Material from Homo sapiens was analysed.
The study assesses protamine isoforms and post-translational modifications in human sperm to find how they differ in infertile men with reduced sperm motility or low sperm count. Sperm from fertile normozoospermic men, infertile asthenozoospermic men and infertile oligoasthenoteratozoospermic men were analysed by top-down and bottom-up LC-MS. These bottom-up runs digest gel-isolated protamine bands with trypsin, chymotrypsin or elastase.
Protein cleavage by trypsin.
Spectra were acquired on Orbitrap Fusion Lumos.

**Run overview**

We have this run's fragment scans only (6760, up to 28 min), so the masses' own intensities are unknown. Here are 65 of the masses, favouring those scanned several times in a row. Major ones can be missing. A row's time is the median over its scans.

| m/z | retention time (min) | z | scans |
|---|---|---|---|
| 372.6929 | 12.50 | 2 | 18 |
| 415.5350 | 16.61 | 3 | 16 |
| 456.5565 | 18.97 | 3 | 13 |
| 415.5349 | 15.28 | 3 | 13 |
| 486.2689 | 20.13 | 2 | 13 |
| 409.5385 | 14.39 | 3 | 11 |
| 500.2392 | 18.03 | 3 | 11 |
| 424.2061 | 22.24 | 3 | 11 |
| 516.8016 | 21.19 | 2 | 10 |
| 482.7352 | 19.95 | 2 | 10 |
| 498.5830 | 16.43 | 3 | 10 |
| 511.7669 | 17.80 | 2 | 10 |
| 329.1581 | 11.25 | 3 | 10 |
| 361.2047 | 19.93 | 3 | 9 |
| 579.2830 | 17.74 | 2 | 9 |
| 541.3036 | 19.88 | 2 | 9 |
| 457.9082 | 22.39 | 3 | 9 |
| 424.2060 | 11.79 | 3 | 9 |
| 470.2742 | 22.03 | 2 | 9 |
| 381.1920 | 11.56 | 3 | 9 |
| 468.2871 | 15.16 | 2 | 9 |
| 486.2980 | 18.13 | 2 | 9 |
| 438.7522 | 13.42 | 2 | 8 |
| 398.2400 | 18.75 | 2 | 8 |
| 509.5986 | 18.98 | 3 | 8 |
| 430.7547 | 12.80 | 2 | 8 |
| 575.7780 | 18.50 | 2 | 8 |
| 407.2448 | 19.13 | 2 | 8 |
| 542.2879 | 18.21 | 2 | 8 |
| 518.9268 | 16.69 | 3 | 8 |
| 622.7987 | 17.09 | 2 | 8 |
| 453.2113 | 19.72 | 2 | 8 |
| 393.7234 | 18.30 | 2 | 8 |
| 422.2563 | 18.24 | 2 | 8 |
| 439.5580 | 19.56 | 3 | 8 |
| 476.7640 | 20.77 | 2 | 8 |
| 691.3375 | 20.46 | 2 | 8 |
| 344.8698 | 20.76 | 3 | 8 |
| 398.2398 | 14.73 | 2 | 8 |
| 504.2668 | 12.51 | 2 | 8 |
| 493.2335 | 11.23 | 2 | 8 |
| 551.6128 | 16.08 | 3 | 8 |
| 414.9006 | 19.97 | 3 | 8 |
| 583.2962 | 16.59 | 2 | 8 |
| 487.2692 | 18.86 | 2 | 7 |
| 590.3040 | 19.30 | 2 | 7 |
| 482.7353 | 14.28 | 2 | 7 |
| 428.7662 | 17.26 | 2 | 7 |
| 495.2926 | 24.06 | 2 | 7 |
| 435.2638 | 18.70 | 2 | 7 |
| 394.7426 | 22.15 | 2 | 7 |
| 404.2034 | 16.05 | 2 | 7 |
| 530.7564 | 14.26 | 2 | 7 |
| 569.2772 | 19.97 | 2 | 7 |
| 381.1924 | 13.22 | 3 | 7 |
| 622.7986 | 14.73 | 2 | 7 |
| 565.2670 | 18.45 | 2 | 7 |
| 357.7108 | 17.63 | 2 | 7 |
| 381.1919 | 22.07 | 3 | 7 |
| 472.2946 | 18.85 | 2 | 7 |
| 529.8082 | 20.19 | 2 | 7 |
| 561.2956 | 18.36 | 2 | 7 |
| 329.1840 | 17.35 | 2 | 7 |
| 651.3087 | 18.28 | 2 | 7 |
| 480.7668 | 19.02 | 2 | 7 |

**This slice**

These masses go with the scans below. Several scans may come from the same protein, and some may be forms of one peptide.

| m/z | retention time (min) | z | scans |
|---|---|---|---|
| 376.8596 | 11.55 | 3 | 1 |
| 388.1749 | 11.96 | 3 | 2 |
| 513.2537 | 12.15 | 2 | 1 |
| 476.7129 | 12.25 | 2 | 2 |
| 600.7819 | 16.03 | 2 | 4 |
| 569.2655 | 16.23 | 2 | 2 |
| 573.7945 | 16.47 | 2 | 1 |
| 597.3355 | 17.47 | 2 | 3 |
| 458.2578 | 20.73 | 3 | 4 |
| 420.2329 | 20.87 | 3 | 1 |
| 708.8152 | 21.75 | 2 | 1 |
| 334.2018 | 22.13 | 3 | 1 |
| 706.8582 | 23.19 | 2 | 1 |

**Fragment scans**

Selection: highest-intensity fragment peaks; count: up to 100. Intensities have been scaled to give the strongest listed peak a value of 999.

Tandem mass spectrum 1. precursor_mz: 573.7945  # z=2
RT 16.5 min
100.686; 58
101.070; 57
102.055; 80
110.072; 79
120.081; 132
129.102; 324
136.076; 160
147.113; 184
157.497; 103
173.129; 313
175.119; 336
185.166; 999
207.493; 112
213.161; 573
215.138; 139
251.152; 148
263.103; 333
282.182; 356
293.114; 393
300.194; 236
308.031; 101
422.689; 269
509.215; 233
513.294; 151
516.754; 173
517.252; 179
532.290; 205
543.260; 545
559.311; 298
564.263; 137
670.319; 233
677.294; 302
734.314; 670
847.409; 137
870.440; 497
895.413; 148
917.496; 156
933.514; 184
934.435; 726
Leading candidate: IVSIGPEEM[Oxidation]R (almost certain)
Protein: Fibronectin type III domain-containing protein 8 (FNDC8, Q8TC99)
Ion assignments: y(1) +R (175.119), y(5) (677.294), y(6) +G (734.314), y(7) +I (847.409), y(8) +S (934.435), y(9)++ +V (517.252), b(2) +IV (213.161), b(3) +S (300.194), y(6)-CH4SO (670.319), y(8)-CH4SO (870.440), b(3)-H2O (282.182), a(2) (185.166), E immonium (102.055)

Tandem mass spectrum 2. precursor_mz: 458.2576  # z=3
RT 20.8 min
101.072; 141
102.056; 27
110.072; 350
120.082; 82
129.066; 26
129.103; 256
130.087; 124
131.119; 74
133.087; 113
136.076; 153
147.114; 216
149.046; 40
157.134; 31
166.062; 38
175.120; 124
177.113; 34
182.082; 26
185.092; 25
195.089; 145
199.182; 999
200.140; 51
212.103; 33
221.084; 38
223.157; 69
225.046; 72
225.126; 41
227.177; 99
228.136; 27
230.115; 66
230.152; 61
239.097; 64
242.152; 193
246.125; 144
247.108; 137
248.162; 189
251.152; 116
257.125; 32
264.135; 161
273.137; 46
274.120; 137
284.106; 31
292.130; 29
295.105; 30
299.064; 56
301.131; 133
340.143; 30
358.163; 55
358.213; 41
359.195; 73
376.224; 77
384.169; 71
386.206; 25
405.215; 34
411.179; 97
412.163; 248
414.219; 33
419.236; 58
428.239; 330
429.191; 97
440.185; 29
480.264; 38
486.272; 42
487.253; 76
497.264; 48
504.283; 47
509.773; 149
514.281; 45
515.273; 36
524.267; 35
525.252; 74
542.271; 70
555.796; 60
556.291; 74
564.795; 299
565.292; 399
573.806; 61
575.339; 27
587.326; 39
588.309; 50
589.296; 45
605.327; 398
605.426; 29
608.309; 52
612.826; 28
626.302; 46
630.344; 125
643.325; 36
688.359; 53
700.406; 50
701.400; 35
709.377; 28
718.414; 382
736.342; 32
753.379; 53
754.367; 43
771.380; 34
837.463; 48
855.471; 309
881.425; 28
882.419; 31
Leading candidate: LIQYHLTQQTK (almost certain)
Protein: A-kinase anchor protein 4 (AKAP4, Q5JQC9)
Ion assignments: y(1) +K (147.114), y(2) +T (248.162), y(3) +Q (376.224), y(4) +Q (504.283), y(5) +T (605.327), y(6) +L (718.414), y(7) +H (855.471), y(7)++ (428.239), y(8)++ +Y (509.773), y(9)++ +Q (573.806), y(10)++ +I (630.344), b(2) +LI (227.177), y(1)-H2O (129.103), y(1)-NH3 (130.087), y(2)-H2O (230.152), y(3)-H2O (358.213), y(3)-NH3 (359.195), y(4)-H2O (486.272), y(4)-NH3 (487.253), y(5)-NH3 (588.309), y(6)-H2O (700.406), y(7)-H2O (837.463), y(7)-H2O++ (419.236), y(9)-H2O++ (564.795), y(9)-NH3++ (565.292), a(2) (199.182), internal TQ-H2O (212.103), internal HL-CO (223.157), internal TQ (230.115), internal IQ (242.152), internal HL (251.152), internal QQ (257.125), internal QY-CO (264.135), internal YH-CO (273.137), internal QY (292.130), internal YH (301.131), internal IQY (405.215), internal YHL (414.219), internal QYH (429.191), Q immonium (101.072), H immonium (110.072), Y immonium (136.076)

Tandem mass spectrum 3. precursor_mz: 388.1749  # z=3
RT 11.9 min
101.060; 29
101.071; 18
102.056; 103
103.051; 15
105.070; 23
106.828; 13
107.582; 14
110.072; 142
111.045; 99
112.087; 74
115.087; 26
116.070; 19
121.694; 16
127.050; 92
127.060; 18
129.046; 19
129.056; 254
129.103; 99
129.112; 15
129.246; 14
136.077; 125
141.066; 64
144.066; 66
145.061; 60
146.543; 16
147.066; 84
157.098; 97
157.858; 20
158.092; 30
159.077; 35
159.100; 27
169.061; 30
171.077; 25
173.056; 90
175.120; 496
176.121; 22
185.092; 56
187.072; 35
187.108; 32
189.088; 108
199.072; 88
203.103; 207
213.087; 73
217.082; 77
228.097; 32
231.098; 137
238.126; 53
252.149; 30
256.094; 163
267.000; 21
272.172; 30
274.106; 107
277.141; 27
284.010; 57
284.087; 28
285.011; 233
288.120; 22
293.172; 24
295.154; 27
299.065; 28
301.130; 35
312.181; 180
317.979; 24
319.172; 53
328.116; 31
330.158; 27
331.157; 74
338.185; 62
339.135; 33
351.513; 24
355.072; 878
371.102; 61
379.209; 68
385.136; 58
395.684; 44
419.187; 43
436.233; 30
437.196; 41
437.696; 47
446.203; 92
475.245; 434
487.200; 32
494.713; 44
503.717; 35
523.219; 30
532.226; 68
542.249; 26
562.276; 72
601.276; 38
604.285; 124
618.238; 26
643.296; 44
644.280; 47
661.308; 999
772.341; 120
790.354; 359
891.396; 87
Leading candidate: VGDTEGEYHR (almost certain)
Protein: A-kinase anchor protein 4 (AKAP4, Q5JQC9)
Ion assignments: y(1) +R (175.120), y(2) +H (312.181), y(3) +Y (475.245), y(3)++ (238.126), y(4) +E (604.285), y(5) +G (661.308), y(5)++ (331.157), y(6) +E (790.354), y(6)++ (395.684), y(7) +T (891.396), y(7)++ (446.203), y(8)++ +D (503.717), y(9)++ +G (532.226), b(2) +VG (157.098), b(9)++ (494.713), y(1)-NH3 (158.092), y(2)-NH3 (295.154), y(5)-H2O (643.296), y(5)-NH3 (644.280), y(6)-H2O (772.341), y(7)-H2O++ (437.196), y(7)-NH3++ (437.696), y(9)-H2O++ (523.219), a(2) (129.103), internal GD-CO (145.061), internal EG-CO (159.077), internal EG-H2O (169.061), internal GD (173.056), internal EG (187.072), internal DT-CO (189.088), internal DT-H2O (199.072), internal TE-CO (203.103), internal TE-H2O (213.087), internal DT (217.082), internal TE (231.098), internal GDT-H2O (256.094), internal GDT (274.106), internal TEG (288.120), internal YH (301.130), E immonium (102.056), H immonium (110.072), R-NH3 immonium (112.087), Y immonium (136.077), y(1) iso1 (176.121)

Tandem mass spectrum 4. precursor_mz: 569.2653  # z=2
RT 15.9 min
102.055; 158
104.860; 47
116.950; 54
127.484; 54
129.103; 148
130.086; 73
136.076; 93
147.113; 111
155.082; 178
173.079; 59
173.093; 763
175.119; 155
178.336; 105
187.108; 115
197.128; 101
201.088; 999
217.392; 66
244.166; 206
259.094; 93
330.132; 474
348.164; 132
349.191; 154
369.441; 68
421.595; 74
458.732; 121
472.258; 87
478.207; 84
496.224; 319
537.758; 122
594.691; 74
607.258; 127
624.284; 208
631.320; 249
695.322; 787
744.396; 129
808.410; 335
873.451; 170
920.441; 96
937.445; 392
Leading candidate: AEELAQM[Oxidation]W[Oxidation]K (highly likely)
Protein: Ropporin-1A (ROPN1, Q9HAT0) (or a close relative)
Ion assignments: y(1) +K (147.113), y(2) +W[Oxidation] (349.191), y(3) +M[Oxidation] (496.224), y(4) +Q (624.284), y(5) +A (695.322), y(5)++ (348.164), y(6) +L (808.410), y(7) +E (937.445), b(2) +AE (201.088), b(3) +E (330.132), y(1)-H2O (129.103), y(1)-NH3 (130.086), y(4)-NH3 (607.258), y(5)-CH4SO (631.320), y(7)-CH4SO (873.451), a(2) (173.093), internal EE (259.094), E immonium (102.055)

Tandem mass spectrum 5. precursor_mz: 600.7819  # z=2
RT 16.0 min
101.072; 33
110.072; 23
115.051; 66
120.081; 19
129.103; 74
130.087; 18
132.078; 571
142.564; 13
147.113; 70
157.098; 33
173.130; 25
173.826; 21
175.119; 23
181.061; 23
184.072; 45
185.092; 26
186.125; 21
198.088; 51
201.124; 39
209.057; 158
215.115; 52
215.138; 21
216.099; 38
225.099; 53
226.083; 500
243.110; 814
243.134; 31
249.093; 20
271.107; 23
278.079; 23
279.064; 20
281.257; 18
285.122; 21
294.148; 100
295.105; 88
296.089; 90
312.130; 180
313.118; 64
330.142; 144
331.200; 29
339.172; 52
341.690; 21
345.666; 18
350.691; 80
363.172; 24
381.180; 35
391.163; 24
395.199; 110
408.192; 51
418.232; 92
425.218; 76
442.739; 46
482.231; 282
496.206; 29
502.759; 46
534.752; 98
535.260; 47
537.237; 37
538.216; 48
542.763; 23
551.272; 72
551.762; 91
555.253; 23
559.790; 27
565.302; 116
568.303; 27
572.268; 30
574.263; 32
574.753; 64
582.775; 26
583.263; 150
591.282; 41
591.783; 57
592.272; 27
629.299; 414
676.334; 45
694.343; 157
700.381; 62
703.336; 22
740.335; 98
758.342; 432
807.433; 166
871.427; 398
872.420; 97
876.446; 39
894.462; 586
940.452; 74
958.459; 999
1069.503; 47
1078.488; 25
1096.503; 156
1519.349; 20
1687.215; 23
Leading candidate: NQSLEFSTM[Oxidation]K (almost certain)
Protein: A-kinase anchor protein 4 (AKAP4, Q5JQC9)
Ion assignments: y(1) +K (147.113), y(2) +M[Oxidation] (294.148), y(3) +T (395.199), y(4) +S (482.231), y(5) +F (629.299), y(6) +E (758.342), y(7) +L (871.427), y(8) +S (958.459), b(2) +NQ (243.110), b(3) +S (330.142), b(5) +LE (572.268), y(1)-H2O (129.103), y(1)-NH3 (130.087), y(3)-CH4SO (331.200), y(4)-CH4SO (418.232), y(5)-CH4SO (565.302), y(6)-CH4SO (694.343), y(6)-H2O (740.335), y(7)-CH4SO (807.433), y(8)-CH4SO (894.462), y(8)-H2O (940.452), y(9)-H2O++ (534.752), b(2)-H2O (225.099), b(2)-NH3 (226.083), b(3)-H2O (312.130), b(3)-NH3 (313.118), b(4)-H2O (425.218), a(2) (215.115), p-H2O++ (591.783), p-NH3++ (592.272), internal SL-CO (173.130), internal QS-H2O (198.088), internal SL (201.124), internal LE-CO (215.138), internal QS (216.099), internal LE (243.134), internal TM[Oxidation] (249.093), Q immonium (101.072), F immonium (120.081)

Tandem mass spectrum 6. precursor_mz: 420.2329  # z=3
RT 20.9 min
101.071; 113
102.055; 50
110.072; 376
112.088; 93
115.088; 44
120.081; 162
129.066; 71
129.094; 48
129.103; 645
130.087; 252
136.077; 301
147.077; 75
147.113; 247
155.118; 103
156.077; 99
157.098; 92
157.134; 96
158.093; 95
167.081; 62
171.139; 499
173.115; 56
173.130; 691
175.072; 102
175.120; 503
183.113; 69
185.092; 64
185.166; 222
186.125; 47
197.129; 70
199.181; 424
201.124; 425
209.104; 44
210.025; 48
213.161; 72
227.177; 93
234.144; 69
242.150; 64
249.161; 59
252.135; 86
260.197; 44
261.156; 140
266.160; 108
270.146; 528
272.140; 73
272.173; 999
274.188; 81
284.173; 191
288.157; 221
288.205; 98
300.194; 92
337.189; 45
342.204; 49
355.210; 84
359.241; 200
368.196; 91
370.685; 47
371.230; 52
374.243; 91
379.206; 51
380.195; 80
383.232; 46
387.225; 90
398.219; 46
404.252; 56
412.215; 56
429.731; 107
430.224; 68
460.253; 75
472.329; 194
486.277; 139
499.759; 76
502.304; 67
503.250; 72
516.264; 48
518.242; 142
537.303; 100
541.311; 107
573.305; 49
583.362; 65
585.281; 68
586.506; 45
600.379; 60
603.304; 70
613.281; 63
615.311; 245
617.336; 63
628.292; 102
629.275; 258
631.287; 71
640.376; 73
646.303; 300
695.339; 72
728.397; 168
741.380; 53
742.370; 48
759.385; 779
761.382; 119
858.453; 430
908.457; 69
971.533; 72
Leading candidate: LSSLVIQM[Dioxidation]AHK (highly likely)
Protein: A-kinase anchor protein 4 (AKAP4, Q5JQC9)
Ion assignments: y(1) +K (147.113), y(2) +H (284.173), y(3) +A (355.210), y(4) +M[Dioxidation] (518.242), y(5) +Q (646.303), y(6) +I (759.385), y(6)++ (380.195), y(7) +V (858.453), y(7)++ (429.731), y(8) +L (971.533), y(8)++ (486.277), y(10)++ +SS (573.305), b(2) +LS (201.124), b(3) +S (288.157), y(1)-H2O (129.103), y(1)-NH3 (130.087), y(2)-H2O (266.160), y(5)-NH3 (629.275), b(2)-H2O (183.113), b(3)-H2O (270.146), b(4)-H2O (383.232), a(2) (173.130), internal SLV (300.194), internal SSLV (387.225), Q immonium (101.071), H immonium (110.072)

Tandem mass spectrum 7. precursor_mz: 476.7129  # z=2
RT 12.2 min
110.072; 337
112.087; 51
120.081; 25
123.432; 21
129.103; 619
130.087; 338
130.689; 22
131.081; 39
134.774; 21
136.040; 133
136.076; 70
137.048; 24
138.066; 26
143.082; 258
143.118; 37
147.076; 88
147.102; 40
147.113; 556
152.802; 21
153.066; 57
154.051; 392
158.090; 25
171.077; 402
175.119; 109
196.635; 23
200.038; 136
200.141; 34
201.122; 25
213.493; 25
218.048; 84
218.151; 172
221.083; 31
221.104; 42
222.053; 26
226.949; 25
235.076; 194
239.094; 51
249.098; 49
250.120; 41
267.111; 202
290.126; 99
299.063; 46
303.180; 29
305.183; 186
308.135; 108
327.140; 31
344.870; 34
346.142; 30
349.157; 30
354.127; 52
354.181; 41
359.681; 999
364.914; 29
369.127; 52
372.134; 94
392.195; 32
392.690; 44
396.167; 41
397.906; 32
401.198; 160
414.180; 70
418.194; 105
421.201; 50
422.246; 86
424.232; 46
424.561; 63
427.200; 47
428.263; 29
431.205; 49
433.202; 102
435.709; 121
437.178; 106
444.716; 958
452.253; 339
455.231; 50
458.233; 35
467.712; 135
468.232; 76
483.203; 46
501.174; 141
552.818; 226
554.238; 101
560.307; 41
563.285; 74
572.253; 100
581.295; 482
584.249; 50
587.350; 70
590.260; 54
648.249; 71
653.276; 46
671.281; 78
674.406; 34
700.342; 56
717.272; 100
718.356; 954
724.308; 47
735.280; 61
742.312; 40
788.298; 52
Leading candidate: SM[Oxidation]HEFSAK (almost certain)
Protein: Phospholipid hydroperoxide glutathione peroxidase GPX4 (GPX4, P36969)
Ion assignments: y(1) +K (147.113), y(2) +A (218.151), y(3) +S (305.183), y(4) +F (452.253), y(5) +E (581.295), y(6) +H (718.356), y(6)++ (359.681), y(7)++ +M[Oxidation] (433.202), b(2) +SM[Oxidation] (235.076), b(3) +H (372.134), b(4) +E (501.174), b(5) +F (648.249), b(6) +S (735.280), y(1)-H2O (129.103), y(1)-NH3 (130.087), y(2)-H2O (200.141), y(2)-NH3 (201.122), y(5)-H2O (563.285), y(6)-H2O (700.342), y(7)-CH4SO++ (401.198), b(2)-CH4SO (171.077), b(3)-CH4SO (308.135), b(3)-H2O (354.127), b(4)-CH4SO (437.178), b(5)-CH4SO (584.249), b(6)-CH4SO (671.281), b(6)-H2O (717.272), p-CH4SO++ (444.716), p-H2O++ (467.712), internal HE-H2O (249.098), internal HE (267.111), internal HEF-H2O (396.167), internal HEF (414.180), H immonium (110.072), F immonium (120.081)

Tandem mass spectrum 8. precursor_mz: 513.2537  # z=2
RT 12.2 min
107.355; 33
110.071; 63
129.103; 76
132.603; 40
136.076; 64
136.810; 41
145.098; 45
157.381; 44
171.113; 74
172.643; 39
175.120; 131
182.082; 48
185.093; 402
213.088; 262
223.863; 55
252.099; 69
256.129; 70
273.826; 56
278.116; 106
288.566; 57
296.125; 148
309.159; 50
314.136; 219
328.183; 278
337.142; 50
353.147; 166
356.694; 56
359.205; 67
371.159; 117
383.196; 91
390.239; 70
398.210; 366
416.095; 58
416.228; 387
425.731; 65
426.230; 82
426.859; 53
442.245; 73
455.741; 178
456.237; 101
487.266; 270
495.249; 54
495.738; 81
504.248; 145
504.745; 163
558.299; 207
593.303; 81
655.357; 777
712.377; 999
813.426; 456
Leading candidate: DPTGPAAGPSR (almost certain)
Protein: Ferritin, mitochondrial (FTMT, Q8N4E7)
Ion assignments: y(1) +R (175.120), y(3) +PS (359.205), y(4) +G (416.228), y(5) +A (487.266), y(6) +A (558.299), y(7) +P (655.357), y(7)++ (328.183), y(8) +G (712.377), y(8)++ (356.694), y(9) +T (813.426), y(10)++ +P (455.741), b(2) +DP (213.088), b(3) +T (314.136), b(4) +G (371.159), b(3)-H2O (296.125), b(4)-H2O (353.147), a(2) (185.093), p-H2O++ (504.248), p-NH3++ (504.745), internal PTG (256.129)

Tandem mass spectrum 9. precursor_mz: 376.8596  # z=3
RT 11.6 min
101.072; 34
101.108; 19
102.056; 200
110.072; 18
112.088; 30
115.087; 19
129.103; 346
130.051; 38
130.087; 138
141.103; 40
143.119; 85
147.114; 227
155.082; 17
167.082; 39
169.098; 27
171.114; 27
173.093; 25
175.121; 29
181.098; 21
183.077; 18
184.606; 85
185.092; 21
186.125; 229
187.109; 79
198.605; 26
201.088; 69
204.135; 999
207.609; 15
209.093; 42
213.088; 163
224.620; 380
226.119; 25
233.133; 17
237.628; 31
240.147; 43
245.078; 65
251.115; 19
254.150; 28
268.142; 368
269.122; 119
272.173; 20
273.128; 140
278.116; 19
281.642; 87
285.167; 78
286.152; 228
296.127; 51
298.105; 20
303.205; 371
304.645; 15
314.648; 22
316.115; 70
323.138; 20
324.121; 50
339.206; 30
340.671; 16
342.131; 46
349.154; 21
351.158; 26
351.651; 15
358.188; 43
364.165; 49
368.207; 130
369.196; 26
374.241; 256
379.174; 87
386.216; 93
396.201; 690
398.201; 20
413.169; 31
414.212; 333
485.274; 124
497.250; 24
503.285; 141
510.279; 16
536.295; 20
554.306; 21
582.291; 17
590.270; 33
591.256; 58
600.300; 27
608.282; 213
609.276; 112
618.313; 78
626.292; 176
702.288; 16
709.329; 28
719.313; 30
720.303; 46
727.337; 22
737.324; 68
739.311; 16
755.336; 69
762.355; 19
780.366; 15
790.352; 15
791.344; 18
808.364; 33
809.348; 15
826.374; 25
Leading candidate: ERQPDEAVGK (almost certain)
Protein: A-kinase anchor protein 4 (AKAP4, Q5JQC9)
Ion assignments: y(1) +K (147.114), y(2) +G (204.135), y(3) +V (303.205), y(4) +A (374.241), y(5) +E (503.285), y(6) +D (618.313), y(7)++ +P (358.188), b(2) +ER (286.152), b(3) +Q (414.212), b(3)++ (207.609), b(5) +PD (626.292), b(6) +E (755.336), b(7) +A (826.374), y(1)-H2O (129.103), y(1)-NH3 (130.087), y(2)-H2O (186.125), y(2)-NH3 (187.109), y(5)-H2O (485.274), y(6)-H2O (600.300), b(2)-H2O (268.142), b(2)-NH3 (269.122), b(3)-H2O (396.201), b(3)-H2O++ (198.605), b(5)-H2O (608.282), b(5)-H2O++ (304.645), b(6)-H2O (737.324), b(7)-H2O (808.364), b(7)-NH3 (809.348), a(1) (102.056), a(3) (386.216), a(6) (727.337), internal AV-CO (143.119), internal AV (171.114), internal EA-CO (173.093), internal EA-H2O (183.077), internal PD-CO (185.092), internal EA (201.088), internal PD (213.088), internal QP (226.119), internal DE (245.078), internal RQ (285.167), internal DEA-H2O (298.105), internal DEA (316.115), internal PDE-H2O (324.121), internal PDE (342.131), internal PDEA (413.169), internal RQPD (497.250), Q immonium (101.072), K immonium (101.108), R-NH3 immonium (112.088)

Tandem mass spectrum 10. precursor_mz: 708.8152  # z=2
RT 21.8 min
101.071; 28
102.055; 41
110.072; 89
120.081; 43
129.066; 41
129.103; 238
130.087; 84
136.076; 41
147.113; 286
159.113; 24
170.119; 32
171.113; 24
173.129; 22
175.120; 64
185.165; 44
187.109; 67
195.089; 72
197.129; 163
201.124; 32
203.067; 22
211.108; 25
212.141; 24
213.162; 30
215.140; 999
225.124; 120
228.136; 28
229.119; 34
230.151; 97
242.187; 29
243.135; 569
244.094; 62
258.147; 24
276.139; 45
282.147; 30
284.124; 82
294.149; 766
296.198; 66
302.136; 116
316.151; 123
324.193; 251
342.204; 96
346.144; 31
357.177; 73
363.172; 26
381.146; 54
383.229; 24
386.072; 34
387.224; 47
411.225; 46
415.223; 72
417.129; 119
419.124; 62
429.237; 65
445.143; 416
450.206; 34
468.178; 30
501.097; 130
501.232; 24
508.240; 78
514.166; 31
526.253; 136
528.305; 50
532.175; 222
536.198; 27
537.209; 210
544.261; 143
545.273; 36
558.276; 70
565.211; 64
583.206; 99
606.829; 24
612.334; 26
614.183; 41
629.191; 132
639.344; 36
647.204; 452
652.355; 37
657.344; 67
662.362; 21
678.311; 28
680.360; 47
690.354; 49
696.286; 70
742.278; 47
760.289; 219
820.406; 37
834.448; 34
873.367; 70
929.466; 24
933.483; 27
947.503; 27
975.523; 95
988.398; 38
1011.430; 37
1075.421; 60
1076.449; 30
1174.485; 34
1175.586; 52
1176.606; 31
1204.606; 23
Leading candidate: EIVSDLIDSC[Trioxidation]M[Oxidation]K (highly likely)
Protein: A-kinase anchor protein 4 (AKAP4, Q5JQC9)
Ion assignments: y(1) +K (147.113), y(2) +M[Oxidation] (294.149), y(3) +C[Trioxidation] (445.143), y(4) +S (532.175), y(5) +D (647.204), y(6) +I (760.289), y(7) +L (873.367), y(8) +D (988.398), y(9) +S (1075.421), y(10) +V (1174.485), b(2) +EI (243.135), b(3) +V (342.204), b(4) +S (429.237), b(5) +D (544.261), b(6) +L (657.344), y(1)-H2O (129.103), y(1)-NH3 (130.087), y(2)-CH4SO (230.151), y(2)-H2O (276.139), y(3)-CH4SO (381.146), y(4)-CH4SO (468.178), y(4)-H2O (514.166), y(5)-CH4SO (583.206), y(5)-H2O (629.191), y(6)-CH4SO (696.286), y(6)-H2O (742.278), y(9)-CH4SO (1011.430), b(2)-H2O (225.124), b(3)-H2O (324.193), b(4)-H2O (411.225), b(5)-H2O (526.253), b(6)-H2O (639.344), a(1) (102.055), a(2) (215.140), internal VS-CO (159.113), internal IV-CO (185.165), internal VS (187.109), internal DL-CO (201.124), internal SD (203.067), internal IV (213.162), internal DL (229.119), internal VSD-H2O (284.124), internal VSD (302.136), internal SDL (316.151), internal SC[Trioxidation]M[Oxidation] (386.072), internal IVSD (415.223), internal DSC[Trioxidation]M[Oxidation] (501.097)

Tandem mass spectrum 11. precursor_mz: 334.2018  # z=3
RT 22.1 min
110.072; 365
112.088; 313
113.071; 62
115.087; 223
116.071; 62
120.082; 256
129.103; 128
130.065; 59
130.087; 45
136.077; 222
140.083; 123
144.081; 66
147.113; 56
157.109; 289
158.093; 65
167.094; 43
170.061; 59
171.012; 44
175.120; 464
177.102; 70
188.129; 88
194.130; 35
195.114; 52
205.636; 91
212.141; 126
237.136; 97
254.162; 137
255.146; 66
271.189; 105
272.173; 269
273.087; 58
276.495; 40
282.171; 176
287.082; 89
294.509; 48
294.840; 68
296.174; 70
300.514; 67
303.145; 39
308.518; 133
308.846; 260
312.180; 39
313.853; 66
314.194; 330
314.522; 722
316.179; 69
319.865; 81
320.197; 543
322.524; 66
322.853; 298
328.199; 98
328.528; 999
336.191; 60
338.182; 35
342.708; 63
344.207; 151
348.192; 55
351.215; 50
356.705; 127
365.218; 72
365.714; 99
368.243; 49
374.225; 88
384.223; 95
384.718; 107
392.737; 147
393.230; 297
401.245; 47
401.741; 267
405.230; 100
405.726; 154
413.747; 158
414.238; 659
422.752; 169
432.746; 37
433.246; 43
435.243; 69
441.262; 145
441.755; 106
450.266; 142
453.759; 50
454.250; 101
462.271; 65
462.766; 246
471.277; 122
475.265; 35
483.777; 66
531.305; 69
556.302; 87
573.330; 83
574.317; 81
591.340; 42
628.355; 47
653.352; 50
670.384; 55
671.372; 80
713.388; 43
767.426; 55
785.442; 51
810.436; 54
Leading candidate: RPRYRPR (almost certain)
Protein: Sperm protamine P1 (PRM1, P04553)
Ion assignments: y(1) +R (175.120), y(2) +P (272.173), y(4) +YR (591.340), y(4)++ (296.174), y(5)++ +R (374.225), y(6)++ +P (422.752), y(6)+++ (282.171), b(2) +RP (254.162), b(3)++ +R (205.636), b(4) +Y (573.330), b(5)++ +R (365.218), b(6)++ +P (413.747), y(1)-H2O (157.109), y(1)-NH3 (158.093), y(2)-NH3 (255.146), y(4)-NH3 (574.317), y(5)-NH3++ (365.714), y(6)-NH3++ (414.238), b(2)-NH3 (237.136), b(4)-NH3 (556.302), b(5)-NH3++ (356.705), b(6)-NH3++ (405.230), p-H2O+++ (328.199), p-NH3+++ (328.528), internal PRYRP (670.384), R-NH3 immonium (112.088), Y immonium (136.077)

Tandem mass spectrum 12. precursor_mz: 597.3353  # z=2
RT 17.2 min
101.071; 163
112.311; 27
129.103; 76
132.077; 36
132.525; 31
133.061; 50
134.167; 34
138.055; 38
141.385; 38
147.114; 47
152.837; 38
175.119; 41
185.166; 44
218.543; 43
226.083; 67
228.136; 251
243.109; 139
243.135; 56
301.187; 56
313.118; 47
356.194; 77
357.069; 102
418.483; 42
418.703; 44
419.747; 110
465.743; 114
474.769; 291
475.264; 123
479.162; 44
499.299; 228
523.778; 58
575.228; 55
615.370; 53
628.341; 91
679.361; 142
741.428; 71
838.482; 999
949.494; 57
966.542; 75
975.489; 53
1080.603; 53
Leading candidate: INQPIEPLNR (almost certain)
Protein: Cilia- and flagella-associated protein 90 (CFAP90, A4QMS7)
Ion assignments: y(1) +R (175.119), y(4) +PLN (499.299), y(5) +E (628.341), y(6) +I (741.428), y(7) +P (838.482), y(7)++ (419.747), y(8) +Q (966.542), b(2) +IN (228.136), b(3) +Q (356.194), y(8)-H2O++ (474.769), y(8)-NH3++ (475.264), internal NQ (243.109), internal IE (243.135), Q immonium (101.071)

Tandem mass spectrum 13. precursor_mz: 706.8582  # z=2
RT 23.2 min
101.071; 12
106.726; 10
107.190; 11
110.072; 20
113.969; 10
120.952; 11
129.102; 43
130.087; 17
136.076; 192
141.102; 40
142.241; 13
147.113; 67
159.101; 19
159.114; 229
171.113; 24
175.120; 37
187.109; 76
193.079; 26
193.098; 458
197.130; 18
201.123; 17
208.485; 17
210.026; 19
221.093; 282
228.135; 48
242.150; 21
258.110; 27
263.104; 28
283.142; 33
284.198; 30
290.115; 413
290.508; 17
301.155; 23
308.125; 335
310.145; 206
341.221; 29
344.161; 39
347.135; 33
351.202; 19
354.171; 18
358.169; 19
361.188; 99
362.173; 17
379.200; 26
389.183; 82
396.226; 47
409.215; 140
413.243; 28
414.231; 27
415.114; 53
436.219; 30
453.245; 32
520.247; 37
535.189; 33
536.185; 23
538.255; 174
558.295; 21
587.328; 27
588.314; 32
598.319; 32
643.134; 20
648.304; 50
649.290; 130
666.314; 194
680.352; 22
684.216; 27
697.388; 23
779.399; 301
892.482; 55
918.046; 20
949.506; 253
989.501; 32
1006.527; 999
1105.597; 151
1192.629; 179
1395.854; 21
Leading candidate: GYSVGGLLQEVM[Dioxidation]K (highly likely)
Protein: A-kinase anchor protein 4 (AKAP4, Q5JQC9)
Ion assignments: y(1) +K (147.113), y(2) +M[Dioxidation] (310.145), y(3) +V (409.215), y(4) +E (538.255), y(5) +Q (666.314), y(6) +L (779.399), y(7) +L (892.482), y(8) +G (949.506), y(9) +G (1006.527), y(10) +V (1105.597), y(11) +S (1192.629), b(2) +GY (221.093), b(3) +S (308.125), y(1)-H2O (129.102), y(1)-NH3 (130.087), y(4)-H2O (520.247), y(5)-H2O (648.304), y(5)-NH3 (649.290), y(9)-NH3 (989.501), b(3)-H2O (290.115), b(4)-H2O (389.183), a(2) (193.098), internal SV-CO (159.114), internal GL (171.113), internal SV (187.109), internal GGL (228.135), internal LQ (242.150), internal QE (258.110), internal VM[Dioxidation] (263.104), internal GLL (284.198), internal GGLL (341.221), Q immonium (101.071), Y immonium (136.076)

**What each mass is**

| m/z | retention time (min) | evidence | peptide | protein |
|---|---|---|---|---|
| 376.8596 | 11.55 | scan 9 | ERQPDEAVGK | AKAP4 |
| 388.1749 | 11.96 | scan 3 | VGDTEGEYHR | AKAP4 |
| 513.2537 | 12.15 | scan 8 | DPTGPAAGPSR | FTMT |
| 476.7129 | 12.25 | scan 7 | SM[Oxidation]HEFSAK | GPX4 |
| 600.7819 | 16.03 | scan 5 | NQSLEFSTM[Oxidation]K | AKAP4 |
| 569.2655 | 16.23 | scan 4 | AEELAQM[Oxidation]W[Oxidation]K | ROPN1 (or a close relative) |
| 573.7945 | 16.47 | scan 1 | IVSIGPEEM[Oxidation]R | FNDC8 |
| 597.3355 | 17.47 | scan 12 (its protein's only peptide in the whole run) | INQPIEPLNR | CFAP90 (rests on one peptide) |
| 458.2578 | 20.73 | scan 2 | LIQYHLTQQTK | AKAP4 |
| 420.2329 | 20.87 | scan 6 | LSSLVIQM[Dioxidation]AHK | AKAP4 |
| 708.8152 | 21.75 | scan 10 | EIVSDLIDSC[Trioxidation]M[Oxidation]K | AKAP4 |
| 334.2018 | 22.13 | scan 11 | RPRYRPR | PRM1 |
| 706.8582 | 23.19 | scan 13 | GYSVGGLLQEVM[Dioxidation]K | AKAP4 |

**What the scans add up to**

- Scans 2, 3, 5, 6, 9, 10 and 13: 7 peptides of A-kinase anchor protein 4 (AKAP4, Q5JQC9). These scans cover residues 140-149, 224-234, 377-388, 462-471, 551-561, 815-827 and 831-840 of its 854 residues.